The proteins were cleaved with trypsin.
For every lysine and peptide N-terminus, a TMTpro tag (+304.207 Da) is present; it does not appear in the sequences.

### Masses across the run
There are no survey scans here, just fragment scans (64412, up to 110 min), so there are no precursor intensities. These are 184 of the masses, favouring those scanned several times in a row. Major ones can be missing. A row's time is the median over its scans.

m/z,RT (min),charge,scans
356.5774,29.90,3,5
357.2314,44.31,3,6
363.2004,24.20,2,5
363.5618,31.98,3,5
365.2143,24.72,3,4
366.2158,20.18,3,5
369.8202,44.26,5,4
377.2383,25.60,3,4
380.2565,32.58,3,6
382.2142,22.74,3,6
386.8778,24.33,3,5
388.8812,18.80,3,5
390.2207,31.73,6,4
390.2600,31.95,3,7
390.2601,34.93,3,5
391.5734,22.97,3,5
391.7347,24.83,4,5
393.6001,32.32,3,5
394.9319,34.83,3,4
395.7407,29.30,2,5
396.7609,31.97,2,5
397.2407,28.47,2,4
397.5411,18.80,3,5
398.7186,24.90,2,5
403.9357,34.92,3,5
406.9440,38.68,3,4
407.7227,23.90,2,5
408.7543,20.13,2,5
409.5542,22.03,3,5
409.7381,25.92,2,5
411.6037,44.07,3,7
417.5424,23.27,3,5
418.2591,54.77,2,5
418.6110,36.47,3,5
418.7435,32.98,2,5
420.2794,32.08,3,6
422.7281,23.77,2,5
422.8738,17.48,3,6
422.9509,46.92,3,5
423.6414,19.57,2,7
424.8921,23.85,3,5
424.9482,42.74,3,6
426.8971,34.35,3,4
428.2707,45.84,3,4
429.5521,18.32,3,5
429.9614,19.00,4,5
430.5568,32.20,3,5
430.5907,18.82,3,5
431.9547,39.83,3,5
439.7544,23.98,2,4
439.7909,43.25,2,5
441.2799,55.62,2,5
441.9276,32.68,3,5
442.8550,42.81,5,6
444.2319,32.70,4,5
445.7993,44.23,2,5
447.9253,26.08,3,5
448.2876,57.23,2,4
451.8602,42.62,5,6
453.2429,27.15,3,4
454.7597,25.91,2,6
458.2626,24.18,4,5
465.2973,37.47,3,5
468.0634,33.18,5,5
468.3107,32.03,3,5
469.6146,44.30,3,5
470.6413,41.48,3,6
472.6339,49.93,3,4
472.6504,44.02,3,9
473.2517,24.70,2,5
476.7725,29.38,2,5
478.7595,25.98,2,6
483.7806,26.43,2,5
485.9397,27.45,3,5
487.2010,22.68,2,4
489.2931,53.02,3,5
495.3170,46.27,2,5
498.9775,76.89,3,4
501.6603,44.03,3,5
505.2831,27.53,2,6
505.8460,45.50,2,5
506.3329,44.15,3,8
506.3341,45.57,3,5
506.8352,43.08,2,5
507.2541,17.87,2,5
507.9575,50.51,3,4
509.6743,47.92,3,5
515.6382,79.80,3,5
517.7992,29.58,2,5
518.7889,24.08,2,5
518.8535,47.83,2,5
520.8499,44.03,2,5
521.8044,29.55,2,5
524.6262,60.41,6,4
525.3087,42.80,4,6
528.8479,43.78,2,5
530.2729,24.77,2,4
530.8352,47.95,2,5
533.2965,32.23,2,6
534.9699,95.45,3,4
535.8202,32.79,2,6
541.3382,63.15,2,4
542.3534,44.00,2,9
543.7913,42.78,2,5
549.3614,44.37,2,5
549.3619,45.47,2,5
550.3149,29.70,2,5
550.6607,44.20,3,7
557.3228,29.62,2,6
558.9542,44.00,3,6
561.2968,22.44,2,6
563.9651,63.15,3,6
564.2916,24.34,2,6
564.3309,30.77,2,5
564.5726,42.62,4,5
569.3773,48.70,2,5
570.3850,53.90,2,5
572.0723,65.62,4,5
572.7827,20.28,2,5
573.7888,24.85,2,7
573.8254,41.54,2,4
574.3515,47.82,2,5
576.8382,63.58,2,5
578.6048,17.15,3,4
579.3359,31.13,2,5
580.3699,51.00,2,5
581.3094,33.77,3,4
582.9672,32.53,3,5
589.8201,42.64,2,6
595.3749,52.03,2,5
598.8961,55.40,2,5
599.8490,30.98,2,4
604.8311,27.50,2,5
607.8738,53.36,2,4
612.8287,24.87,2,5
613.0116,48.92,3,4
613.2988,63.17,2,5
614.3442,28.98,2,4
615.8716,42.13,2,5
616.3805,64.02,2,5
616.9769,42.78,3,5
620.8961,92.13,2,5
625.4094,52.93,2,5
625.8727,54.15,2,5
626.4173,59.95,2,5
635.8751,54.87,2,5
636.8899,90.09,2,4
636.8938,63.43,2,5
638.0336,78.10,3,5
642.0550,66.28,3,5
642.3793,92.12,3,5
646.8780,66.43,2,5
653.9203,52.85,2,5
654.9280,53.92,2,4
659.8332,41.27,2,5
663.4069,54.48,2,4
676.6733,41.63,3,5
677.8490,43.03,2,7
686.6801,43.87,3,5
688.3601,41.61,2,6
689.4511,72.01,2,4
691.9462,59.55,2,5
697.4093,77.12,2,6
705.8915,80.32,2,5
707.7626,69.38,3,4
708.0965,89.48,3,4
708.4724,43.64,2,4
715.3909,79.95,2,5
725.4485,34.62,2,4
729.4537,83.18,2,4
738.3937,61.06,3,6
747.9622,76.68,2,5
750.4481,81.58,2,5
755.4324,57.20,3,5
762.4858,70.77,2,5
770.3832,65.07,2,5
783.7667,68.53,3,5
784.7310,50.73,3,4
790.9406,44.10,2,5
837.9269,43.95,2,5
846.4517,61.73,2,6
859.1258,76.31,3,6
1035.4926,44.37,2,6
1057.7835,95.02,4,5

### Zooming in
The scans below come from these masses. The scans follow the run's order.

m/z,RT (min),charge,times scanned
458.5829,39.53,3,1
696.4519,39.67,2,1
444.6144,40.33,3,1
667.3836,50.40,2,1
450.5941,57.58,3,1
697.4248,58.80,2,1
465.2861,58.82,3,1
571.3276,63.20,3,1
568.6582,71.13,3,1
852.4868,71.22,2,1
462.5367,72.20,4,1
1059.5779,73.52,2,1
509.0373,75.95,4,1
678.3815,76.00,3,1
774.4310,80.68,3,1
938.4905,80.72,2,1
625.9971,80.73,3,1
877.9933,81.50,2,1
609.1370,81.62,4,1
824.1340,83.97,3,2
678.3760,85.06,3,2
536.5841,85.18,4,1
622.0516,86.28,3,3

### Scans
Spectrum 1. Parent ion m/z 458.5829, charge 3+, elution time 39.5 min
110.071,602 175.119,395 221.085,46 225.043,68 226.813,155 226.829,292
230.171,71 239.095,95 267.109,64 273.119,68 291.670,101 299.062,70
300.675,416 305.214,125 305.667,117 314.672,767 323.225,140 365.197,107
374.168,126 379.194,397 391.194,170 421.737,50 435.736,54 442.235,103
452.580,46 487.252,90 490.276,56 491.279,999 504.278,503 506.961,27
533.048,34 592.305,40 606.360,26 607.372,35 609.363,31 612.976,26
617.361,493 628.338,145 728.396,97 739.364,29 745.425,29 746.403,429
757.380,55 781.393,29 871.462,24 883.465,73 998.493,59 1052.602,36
Top hit: AN(deam)HEILTDR [almost certain]
Fragment matches:
110.071: H immonium
175.119: y1
267.109: internal-HE
273.119: y2-NH3
300.675: y5-NH3++
305.214: intact tag
305.667: b3-H2O++
314.672: b3++
374.168: y3-NH3
379.194: b4++
391.194: y3
435.736: b5++
442.235: y7++
452.580: p-H2O+++
487.252: y4-NH3
491.279: b2
504.278: y4
617.361: y5
628.338: b3
728.396: y6-H2O
739.364: b4-H2O
746.403: y6
757.380: b4
883.465: y7
998.493: y8

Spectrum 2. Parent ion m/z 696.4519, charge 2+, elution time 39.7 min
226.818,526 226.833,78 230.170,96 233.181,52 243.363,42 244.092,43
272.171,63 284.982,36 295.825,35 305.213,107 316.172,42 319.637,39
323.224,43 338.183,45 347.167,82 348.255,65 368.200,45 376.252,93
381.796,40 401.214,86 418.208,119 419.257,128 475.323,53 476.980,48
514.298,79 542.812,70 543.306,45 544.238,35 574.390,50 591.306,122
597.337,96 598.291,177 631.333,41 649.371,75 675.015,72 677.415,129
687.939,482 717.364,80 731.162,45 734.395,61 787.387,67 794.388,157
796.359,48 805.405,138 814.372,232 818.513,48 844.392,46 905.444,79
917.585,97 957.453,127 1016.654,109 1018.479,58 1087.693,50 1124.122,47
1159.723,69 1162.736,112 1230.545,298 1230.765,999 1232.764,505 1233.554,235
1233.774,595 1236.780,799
Top hit: AVVNKPR [highly likely]
Fragment matches:
272.171: y2
305.213: intact tag
348.255: a1
376.252: b1
475.323: b2
574.390: b3
687.939: p-NH3++
818.513: y4
917.585: y5
1016.654: y6

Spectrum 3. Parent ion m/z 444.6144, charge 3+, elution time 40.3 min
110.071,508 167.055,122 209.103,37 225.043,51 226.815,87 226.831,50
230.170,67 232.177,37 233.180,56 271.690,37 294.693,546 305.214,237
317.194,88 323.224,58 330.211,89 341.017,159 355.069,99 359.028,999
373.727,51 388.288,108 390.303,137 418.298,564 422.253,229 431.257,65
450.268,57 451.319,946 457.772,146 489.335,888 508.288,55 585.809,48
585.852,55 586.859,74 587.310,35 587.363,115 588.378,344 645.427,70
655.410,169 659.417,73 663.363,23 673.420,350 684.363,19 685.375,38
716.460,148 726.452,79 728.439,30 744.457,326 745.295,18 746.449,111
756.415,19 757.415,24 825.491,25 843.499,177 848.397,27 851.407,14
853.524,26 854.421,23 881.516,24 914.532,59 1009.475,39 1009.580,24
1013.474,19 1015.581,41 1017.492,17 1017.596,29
Top hit: IAPSAHK [almost certain]
Fragment matches:
110.071: H immonium
209.103: internal-AH
294.693: y2++
305.214: intact tag
330.211: y3++
373.727: y4++
390.303: a1
418.298: b1
422.253: y5++
451.319: y1
457.772: y6++
489.335: b2
588.378: y2
645.427: a4
655.410: b4-H2O
659.417: y3
673.420: b4
716.460: a5
726.452: b5-H2O
728.439: y4-H2O
744.457: b5
746.449: y4
825.491: y5-H2O
843.499: y5
853.524: a6
881.516: b6
914.532: y6

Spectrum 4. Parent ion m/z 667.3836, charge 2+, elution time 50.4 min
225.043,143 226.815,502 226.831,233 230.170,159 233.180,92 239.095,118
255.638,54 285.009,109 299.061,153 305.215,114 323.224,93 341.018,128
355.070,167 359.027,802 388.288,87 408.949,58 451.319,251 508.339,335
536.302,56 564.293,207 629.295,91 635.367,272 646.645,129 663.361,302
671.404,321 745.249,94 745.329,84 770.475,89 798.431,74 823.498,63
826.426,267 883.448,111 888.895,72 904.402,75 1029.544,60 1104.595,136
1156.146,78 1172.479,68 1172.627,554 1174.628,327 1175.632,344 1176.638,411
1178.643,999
Top hit: AAESYGK [more likely than not]
Fragment matches:
305.215: intact tag
451.319: y1
508.339: y2
635.367: a4
663.361: b4
671.404: y3
798.431: a5
826.426: b5
883.448: b6

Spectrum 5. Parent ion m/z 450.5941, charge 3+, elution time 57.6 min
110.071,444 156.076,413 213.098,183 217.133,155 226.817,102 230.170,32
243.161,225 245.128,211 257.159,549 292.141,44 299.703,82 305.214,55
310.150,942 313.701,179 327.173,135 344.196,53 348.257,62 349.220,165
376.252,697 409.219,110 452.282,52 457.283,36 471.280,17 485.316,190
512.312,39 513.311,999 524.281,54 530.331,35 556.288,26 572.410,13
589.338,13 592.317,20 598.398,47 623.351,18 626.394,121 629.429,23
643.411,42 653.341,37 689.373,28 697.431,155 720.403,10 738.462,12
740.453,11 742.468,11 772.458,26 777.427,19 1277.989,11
Top hit: AHLAPFVPGH [almost certain]
Fragment matches:
110.071: H immonium
156.076: y1
213.098: y2
217.133: internal-PF-CO
245.128: internal-PF
257.159: b2++
292.141: y3-H2O
305.214: intact tag
310.150: y3
313.701: b3++
327.173: y6++
344.196: internal-PFV
348.257: a1
349.220: b4++
376.252: b1
409.219: y4
471.280: b6++
485.316: a2
513.311: b2
556.288: y5
598.398: a3
626.394: b3
653.341: y6
697.431: b4

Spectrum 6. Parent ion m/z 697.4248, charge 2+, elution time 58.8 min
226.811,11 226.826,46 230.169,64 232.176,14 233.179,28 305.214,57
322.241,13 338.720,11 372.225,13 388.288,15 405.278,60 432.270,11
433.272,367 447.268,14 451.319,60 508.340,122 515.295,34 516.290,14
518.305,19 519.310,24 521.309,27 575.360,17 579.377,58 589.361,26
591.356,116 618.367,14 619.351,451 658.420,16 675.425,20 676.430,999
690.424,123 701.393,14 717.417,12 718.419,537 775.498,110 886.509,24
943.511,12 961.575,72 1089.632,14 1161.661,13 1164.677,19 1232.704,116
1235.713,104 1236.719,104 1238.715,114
Top hit: QWVPAGK [almost certain]
Fragment matches:
305.214: intact tag
338.720: y4++
405.278: a1
433.272: b1
451.319: y1
508.340: y2
579.377: y3
591.356: a2
619.351: b2
658.420: y4-H2O
676.430: y4
690.424: a3
701.393: b3-NH3
718.419: b3
775.498: y5
886.509: b5
961.575: y6

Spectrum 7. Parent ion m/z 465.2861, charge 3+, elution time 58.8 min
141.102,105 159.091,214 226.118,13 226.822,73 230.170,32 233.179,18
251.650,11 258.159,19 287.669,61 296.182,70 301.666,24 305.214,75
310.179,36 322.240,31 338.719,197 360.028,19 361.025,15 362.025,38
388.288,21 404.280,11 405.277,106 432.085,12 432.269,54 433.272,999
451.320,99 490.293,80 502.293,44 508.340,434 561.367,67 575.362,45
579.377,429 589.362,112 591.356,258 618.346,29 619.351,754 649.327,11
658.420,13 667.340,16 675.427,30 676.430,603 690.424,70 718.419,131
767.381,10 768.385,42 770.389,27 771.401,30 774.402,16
Same neutral mass as scan 6, in a different charge state and at about the same time. The peaks in common include scan 6's b1, b2, b3, y1, y2, y3, y4 and y4++.
Top hit: QWVPAGK [almost certain]
Fragment matches:
159.091: W immonium
226.118: internal-PAG
305.214: intact tag
338.719: y4++
405.277: a1
433.272: b1
451.320: y1
508.340: y2
561.367: y3-H2O
579.377: y3
591.356: a2
619.351: b2
658.420: y4-H2O
676.430: y4
690.424: a3
718.419: b3

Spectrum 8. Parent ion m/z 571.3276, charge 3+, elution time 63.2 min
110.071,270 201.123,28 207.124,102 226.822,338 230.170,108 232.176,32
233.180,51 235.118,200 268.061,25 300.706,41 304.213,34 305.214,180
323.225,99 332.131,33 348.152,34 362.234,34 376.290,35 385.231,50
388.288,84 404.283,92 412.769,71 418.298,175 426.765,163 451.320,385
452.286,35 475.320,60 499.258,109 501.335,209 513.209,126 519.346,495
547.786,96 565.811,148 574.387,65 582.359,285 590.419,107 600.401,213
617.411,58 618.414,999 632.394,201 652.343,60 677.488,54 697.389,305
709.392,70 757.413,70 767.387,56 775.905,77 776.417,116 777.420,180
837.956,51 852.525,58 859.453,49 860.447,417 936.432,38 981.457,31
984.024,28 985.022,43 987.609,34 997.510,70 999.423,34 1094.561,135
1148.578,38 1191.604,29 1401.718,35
Top hit: LTVPHYDMK [almost certain]
Fragment matches:
110.071: H immonium
201.123: internal-TV
207.124: internal-PH-CO
235.118: internal-PH
305.214: intact tag
418.298: b1
426.765: b5++
451.320: y1
499.258: y5++
501.335: b2-H2O
513.209: internal-PHYD
519.346: b2
547.786: y6++
565.811: b7++
582.359: y2
590.419: a3
600.401: b3-H2O
618.414: b3
697.389: y3
852.525: b5
860.447: y4
997.510: y5
1094.561: y6

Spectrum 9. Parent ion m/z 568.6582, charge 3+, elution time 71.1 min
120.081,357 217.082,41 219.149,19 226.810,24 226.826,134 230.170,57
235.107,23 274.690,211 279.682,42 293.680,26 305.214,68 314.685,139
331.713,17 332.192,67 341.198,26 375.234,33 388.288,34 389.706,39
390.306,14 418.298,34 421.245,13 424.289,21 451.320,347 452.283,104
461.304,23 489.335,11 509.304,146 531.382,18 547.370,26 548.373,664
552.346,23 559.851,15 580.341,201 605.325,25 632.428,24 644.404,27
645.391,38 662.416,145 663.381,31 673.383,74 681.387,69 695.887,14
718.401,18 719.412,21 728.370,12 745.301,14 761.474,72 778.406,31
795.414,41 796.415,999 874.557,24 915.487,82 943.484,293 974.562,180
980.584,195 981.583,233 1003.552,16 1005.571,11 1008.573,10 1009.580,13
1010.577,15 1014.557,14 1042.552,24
Top hit: FGATDFVNPK [almost certain]
Fragment matches:
120.081: F immonium
217.082: internal-TD
274.690: y2++
305.214: intact tag
331.713: y3++
424.289: a1
451.320: y1
452.283: b1
509.304: b2
548.373: y2
552.346: a3
580.341: b3
644.404: y3-H2O
645.391: y3-NH3
662.416: y3
663.381: b4-H2O
681.387: b4
778.406: b5-H2O
796.415: b5
915.487: a6
943.484: b6
1005.571: y6-H2O
1014.557: a7
1042.552: b7
Apparently also in the isolation window: LLTELSR/2 at m/z 568.35, with y3 375.234, b2 531.382, y5 605.325, b3 632.428, b4 761.474, b5 874.557

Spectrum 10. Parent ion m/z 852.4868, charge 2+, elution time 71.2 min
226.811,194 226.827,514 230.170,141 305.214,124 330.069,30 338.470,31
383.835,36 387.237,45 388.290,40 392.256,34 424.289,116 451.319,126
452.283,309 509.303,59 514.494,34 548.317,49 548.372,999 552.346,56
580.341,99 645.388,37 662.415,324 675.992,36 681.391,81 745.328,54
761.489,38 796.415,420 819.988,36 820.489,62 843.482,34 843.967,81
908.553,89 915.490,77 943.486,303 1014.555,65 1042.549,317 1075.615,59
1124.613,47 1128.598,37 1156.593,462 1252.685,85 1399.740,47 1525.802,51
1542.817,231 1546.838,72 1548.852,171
Same neutral mass as scan 9, at another charge and at about the same time. The peaks in common include that scan's b3, b4, b5, b6, b7, y1, y2 and y3.
Top hit: FGATDFVNPK [almost certain]
Fragment matches:
305.214: intact tag
424.289: a1
451.319: y1
452.283: b1
509.303: b2
548.372: y2
552.346: a3
580.341: b3
645.388: y3-NH3
662.415: y3
681.391: b4
761.489: y4
796.415: b5
843.482: p-H2O++
843.967: p-NH3++
908.553: y5
915.490: a6
943.486: b6
1014.555: a7
1042.549: b7
1124.613: y7
1128.598: a8
1156.593: b8
1252.685: y9

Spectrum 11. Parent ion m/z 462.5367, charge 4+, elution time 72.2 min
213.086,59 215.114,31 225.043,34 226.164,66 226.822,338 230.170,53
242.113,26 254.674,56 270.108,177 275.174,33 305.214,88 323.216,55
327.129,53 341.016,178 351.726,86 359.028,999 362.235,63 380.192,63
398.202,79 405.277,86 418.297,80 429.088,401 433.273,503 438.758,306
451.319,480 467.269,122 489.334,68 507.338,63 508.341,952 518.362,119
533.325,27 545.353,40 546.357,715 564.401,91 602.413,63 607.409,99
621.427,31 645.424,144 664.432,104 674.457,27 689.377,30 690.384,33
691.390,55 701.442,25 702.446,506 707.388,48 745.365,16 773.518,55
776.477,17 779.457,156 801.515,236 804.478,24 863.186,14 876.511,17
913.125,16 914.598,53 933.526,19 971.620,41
Top hit: GAIVGVIGPN(deam)GVGK [almost certain]
Fragment matches:
213.086: internal-PN(deam)
226.164: y1++
254.674: y2++
270.108: internal-GPN(deam)
305.214: intact tag
327.129: internal-GPN(deam)G
362.235: b1
405.277: a2
433.273: b2
438.758: y6++
451.319: y1
467.269: y7++
508.341: y2
518.362: a3
546.357: b3
607.409: y3
645.424: b4
664.432: y4
702.446: b5
773.518: a6
779.457: y5
801.515: b6
876.511: y6
914.598: b7
933.526: y7
971.620: b8

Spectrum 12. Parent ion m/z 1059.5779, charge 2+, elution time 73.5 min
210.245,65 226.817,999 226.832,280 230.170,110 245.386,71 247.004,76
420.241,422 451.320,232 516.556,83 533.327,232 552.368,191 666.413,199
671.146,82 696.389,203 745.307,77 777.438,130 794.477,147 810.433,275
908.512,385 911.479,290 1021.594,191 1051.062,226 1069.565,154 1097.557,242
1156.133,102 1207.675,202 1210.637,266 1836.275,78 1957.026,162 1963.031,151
Top hit: DLYNTWINQNTK [almost certain]
Fragment matches:
420.241: b1
451.320: y1
533.327: b2
552.368: y2
666.413: y3
696.389: b3
777.438: y4-NH3
810.433: b4
908.512: y5
911.479: b5
1021.594: y6
1051.062: p-NH3++
1069.565: a6
1097.557: b6
1207.675: y7
1210.637: b7

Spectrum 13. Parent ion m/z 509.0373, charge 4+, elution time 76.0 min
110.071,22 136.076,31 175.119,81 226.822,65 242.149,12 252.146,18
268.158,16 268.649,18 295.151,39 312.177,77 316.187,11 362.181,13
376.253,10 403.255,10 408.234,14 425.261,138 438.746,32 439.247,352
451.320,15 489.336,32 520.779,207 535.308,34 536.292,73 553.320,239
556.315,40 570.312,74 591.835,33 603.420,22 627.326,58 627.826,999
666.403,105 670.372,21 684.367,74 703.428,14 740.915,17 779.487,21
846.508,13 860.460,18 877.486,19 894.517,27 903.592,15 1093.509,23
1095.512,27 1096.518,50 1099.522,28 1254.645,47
Top hit: RLGMDYVDILQIHR [almost certain]
Fragment matches:
110.071: H immonium
136.076: Y immonium
175.119: y1
242.149: internal-LQ
268.649: y4-NH3++
295.151: y2-NH3
312.177: y2
408.234: y3-NH3
425.261: y3
439.247: b5++
520.779: b6++
535.308: y4-H2O
536.292: y4-NH3
553.320: y4
570.312: b7++
603.420: a3
627.826: b8++
666.403: y5
684.367: b9++
740.915: b10++
779.487: y6
860.460: b5-NH3
877.486: b5
894.517: y7
1254.645: b8

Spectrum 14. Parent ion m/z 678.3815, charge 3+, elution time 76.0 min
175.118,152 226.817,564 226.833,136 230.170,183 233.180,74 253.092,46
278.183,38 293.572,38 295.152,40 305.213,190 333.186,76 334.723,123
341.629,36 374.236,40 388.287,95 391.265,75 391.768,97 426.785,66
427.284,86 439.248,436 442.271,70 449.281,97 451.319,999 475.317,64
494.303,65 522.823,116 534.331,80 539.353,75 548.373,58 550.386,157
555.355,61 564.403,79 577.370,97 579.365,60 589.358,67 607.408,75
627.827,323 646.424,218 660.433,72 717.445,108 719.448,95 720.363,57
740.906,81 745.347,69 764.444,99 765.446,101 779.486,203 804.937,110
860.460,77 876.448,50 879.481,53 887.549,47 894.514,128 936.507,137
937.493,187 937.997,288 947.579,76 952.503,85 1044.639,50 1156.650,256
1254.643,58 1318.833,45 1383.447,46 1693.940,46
The same neutral mass as scan 13, in a different charge state and at about the same time. Shared peaks include scan 13's b5++, b8, b8++, b10++, y1, y6 and y7.
Top hit: RLGMDYVDILQIHR [highly likely]
Fragment matches:
175.118: y1
295.152: y2-NH3
305.213: intact tag
439.248: b5++
627.827: b8++
740.906: b10++
779.486: y6
804.937: b11++
860.460: b5-NH3
894.514: y7
1156.650: y9
1254.643: b8

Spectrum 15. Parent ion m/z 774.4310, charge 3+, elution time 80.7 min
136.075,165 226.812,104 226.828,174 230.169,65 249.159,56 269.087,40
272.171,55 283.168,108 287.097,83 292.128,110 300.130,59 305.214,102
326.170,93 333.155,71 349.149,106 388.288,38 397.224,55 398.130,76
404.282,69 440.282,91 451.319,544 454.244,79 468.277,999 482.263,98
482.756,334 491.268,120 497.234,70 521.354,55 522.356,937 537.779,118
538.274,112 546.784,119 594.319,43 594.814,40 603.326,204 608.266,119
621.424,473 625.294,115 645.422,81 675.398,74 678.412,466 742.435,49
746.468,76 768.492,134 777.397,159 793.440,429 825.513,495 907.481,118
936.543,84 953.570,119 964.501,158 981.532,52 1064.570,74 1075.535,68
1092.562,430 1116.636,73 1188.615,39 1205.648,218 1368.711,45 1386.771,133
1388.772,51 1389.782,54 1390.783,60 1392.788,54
Top hit: YPLDNGQLYQGFVAK [almost certain]
Fragment matches:
136.075: Y immonium
287.097: internal-DNG
292.128: internal-YQ
300.130: internal-NGQ
305.214: intact tag
326.170: internal-PLD
333.155: internal-QGF
349.149: internal-YQG
440.282: a1
451.319: y1
468.277: b1
497.234: internal-PLDNG
522.356: y2
621.424: y3
625.294: internal-PLDNGQ
678.412: b3
768.492: y4
793.440: b4
825.513: y5
907.481: b5
936.543: y6-NH3
953.570: y6
964.501: b6
1064.570: a7
1075.535: b7-NH3
1092.562: b7
1116.636: y7
1188.615: b8-NH3
1205.648: b8
1368.711: b9

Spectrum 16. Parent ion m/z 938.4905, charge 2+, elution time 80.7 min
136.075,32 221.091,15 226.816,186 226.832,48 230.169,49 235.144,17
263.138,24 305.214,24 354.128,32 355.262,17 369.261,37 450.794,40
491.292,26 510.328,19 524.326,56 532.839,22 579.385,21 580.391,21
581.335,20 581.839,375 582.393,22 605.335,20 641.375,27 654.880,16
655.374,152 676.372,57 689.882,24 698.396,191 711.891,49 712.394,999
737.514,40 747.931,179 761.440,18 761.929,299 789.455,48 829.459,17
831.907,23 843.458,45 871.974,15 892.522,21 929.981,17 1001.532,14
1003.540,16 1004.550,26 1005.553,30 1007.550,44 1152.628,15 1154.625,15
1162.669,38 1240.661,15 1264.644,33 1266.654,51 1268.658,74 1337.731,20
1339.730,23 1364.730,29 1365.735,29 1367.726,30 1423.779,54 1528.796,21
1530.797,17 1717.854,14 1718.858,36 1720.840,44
Top hit: KYFDFNVYGD [almost certain]
Fragment matches:
136.075: Y immonium
221.091: internal-YG
235.144: internal-VY-CO
263.138: internal-VY
305.214: intact tag
354.128: y3
655.374: b5++
712.394: b6++
737.514: b1
761.929: b7++
843.458: b8++
871.974: b9++
929.981: p-NH3++
1162.669: b4
1423.779: b6

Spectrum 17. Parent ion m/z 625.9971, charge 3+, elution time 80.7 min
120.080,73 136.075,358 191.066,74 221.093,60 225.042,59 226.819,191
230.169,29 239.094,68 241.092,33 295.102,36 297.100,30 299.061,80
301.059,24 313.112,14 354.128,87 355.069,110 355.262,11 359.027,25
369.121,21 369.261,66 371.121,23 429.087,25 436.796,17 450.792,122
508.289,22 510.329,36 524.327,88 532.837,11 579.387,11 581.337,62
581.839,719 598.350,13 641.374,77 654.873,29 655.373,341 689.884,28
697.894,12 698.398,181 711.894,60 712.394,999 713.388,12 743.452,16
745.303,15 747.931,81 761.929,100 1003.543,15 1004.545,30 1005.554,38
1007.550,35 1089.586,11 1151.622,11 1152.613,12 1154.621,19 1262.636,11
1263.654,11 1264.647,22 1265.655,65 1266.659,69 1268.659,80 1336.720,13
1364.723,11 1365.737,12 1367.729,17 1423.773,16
Same neutral mass as scan 16, in a different charge state and at about the same time. The peaks in common include that scan's b5++, b6, b6++, b7++ and y3.
Top hit: KYFDFNVYGD [almost certain]
Fragment matches:
120.080: F immonium
136.075: Y immonium
191.066: y2
221.093: internal-YG
354.128: y3
369.261: b1++
450.792: b2++
524.327: b3++
581.839: b4++
655.373: b5++
712.394: b6++
761.929: b7++
1423.773: b6

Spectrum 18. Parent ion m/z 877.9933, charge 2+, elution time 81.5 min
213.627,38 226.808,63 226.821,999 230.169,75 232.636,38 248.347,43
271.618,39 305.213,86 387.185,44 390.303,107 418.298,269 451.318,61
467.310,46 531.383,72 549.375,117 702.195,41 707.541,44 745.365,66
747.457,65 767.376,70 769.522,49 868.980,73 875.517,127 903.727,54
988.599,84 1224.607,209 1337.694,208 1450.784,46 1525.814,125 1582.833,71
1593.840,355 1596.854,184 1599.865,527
Top hit: LISEQIYQIGMR [highly likely]
Fragment matches:
305.213: intact tag
390.303: a1
418.298: b1
531.383: b2
747.457: b4
868.980: p-H2O++
875.517: b5
988.599: b6
1224.607: y10
1337.694: y11

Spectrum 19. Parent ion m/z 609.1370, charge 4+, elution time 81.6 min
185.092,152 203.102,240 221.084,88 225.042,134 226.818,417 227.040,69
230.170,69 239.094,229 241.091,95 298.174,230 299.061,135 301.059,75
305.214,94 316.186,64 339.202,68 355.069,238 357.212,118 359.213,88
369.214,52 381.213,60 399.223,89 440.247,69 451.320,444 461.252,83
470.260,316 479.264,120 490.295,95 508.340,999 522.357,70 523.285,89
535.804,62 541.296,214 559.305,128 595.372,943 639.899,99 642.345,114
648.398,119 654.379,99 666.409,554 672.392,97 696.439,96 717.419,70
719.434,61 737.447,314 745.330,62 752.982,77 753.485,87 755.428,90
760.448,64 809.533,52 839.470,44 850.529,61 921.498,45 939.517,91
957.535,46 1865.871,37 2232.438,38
Top hit: EIIKEGILLVHEK [more likely than not]
Fragment matches:
305.214: intact tag
359.213: y3++
451.320: y1
639.899: b6++
696.439: b7++
717.419: y3
752.982: b8++
753.485: b8++ M+1

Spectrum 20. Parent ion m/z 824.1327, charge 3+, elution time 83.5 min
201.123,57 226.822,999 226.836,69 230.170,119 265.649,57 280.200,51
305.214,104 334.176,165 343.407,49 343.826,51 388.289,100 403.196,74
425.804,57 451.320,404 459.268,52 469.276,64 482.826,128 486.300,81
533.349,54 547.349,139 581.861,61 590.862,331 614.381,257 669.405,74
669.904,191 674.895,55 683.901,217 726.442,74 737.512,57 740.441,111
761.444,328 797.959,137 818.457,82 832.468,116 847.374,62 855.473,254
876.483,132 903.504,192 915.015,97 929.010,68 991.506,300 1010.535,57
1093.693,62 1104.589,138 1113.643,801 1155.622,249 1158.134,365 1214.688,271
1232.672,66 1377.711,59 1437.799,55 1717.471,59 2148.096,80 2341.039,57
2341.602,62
Top hit: KLNESWLDDFYK [almost certain]
Fragment matches:
305.214: intact tag
425.804: b2++
451.320: y1
482.826: b3++
547.349: b4++
581.861: b5-H2O++
590.862: b5++
614.381: y2
674.895: b6-H2O++
683.901: b6++
737.512: b1
740.441: b7++
761.444: y3
797.959: b8++
818.457: p-NH3+++
855.473: b9++
876.483: y4
929.010: b10++
991.506: y5
1010.535: b11++
1093.693: b4
1104.589: y6
1377.711: y8

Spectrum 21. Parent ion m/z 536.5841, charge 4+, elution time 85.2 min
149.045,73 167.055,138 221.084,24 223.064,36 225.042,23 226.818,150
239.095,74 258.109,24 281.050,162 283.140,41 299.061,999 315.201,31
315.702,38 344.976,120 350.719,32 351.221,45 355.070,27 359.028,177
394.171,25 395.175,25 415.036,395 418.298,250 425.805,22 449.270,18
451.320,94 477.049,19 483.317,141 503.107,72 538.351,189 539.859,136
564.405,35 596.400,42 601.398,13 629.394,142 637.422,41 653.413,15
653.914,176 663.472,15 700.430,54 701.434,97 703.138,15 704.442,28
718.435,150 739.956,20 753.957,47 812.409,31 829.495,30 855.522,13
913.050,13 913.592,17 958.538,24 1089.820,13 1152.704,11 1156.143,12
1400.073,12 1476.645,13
Top hit: LKDLIDEAVSK [almost certain]
Fragment matches:
418.298: b1
425.805: b2++
451.320: y1
483.317: b3++
538.351: y2
539.859: b4++
596.400: b5++
637.422: y3
653.914: b6++
718.435: b7++
753.957: b8++

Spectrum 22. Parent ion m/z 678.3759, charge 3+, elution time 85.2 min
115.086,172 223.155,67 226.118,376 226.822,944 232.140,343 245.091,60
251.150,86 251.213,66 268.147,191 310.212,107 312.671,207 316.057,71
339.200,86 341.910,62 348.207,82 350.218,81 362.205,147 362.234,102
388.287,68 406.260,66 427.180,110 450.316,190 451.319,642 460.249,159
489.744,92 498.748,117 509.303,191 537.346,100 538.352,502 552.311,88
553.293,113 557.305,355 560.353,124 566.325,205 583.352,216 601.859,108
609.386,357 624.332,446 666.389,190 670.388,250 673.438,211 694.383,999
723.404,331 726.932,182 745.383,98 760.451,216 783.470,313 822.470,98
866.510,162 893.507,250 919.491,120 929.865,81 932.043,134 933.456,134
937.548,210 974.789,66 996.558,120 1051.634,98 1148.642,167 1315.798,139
Top hit: GFGQPQLAM(ox)ILPLDGR [almost certain]
Fragment matches:
232.140: y2
339.200: internal-PQL
362.234: b1
460.249: y4
509.303: b2
557.305: y5
566.325: b3
666.389: a4
670.388: y6
694.383: b4
783.470: y7
866.510: y8-CH4SO
919.491: b6
937.548: y9-CH4SO
Apparently also in the isolation window: TM(ox)AVVAPLVLHLPAEEIASK/4 at m/z 679.15, with y1 451.319, y2 538.352, b2 553.293, y3 609.386, b3 624.332, b4 723.404, b5 822.470, b6 893.507, y8 1148.642, b10 1315.798

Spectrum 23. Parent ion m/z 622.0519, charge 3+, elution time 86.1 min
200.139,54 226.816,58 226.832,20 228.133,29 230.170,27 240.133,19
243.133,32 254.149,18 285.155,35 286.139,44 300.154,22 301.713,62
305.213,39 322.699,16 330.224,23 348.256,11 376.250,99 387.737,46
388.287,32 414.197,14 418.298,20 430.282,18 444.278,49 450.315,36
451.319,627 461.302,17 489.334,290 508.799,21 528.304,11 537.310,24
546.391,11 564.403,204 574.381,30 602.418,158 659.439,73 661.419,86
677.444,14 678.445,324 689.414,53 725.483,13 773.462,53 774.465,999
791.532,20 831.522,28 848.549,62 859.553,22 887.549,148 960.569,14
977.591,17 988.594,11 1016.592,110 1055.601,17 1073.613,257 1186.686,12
Top hit: ALLGDIEGINIK [almost certain]
Fragment matches:
200.139: internal-IN-CO
228.133: internal-IN
243.133: internal-IE
285.155: internal-GIN
286.139: internal-LGD
300.154: internal-IEG
305.213: intact tag
348.256: a1
376.250: b1
414.197: internal-EGIN
451.319: y1
489.334: b2
546.391: y2-H2O
564.403: y2
602.418: b3
659.439: b4
661.419: y3-NH3
678.445: y3
774.465: b5
791.532: y4
831.522: y5-NH3
848.549: y5
859.553: a6
887.549: b6
960.569: y6-NH3
977.591: y6
988.594: a7
1016.592: b7
1055.601: b8-H2O
1073.613: b8
1186.686: b9

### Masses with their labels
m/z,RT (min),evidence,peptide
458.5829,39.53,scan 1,AN(deam)HEILTDR
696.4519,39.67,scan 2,AVVNKPR
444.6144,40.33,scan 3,IAPSAHK
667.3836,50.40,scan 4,AAESYGK (uncertain)
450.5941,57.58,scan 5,AHLAPFVPGH
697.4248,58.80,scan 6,QWVPAGK
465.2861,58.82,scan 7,QWVPAGK
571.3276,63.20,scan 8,LTVPHYDMK
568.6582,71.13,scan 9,FGATDFVNPK
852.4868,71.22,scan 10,FGATDFVNPK
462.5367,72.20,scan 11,GAIVGVIGPN(deam)GVGK
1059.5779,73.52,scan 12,DLYNTWINQNTK
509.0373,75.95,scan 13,RLGMDYVDILQIHR
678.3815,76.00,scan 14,RLGMDYVDILQIHR
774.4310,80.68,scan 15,YPLDNGQLYQGFVAK
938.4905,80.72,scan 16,KYFDFNVYGD
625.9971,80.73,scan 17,KYFDFNVYGD
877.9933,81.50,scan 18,LISEQIYQIGMR
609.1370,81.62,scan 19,EIIKEGILLVHEK (uncertain)
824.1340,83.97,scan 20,KLNESWLDDFYK
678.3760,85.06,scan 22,GFGQPQLAM(ox)ILPLDGR
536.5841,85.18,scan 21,LKDLIDEAVSK
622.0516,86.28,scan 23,ALLGDIEGINIK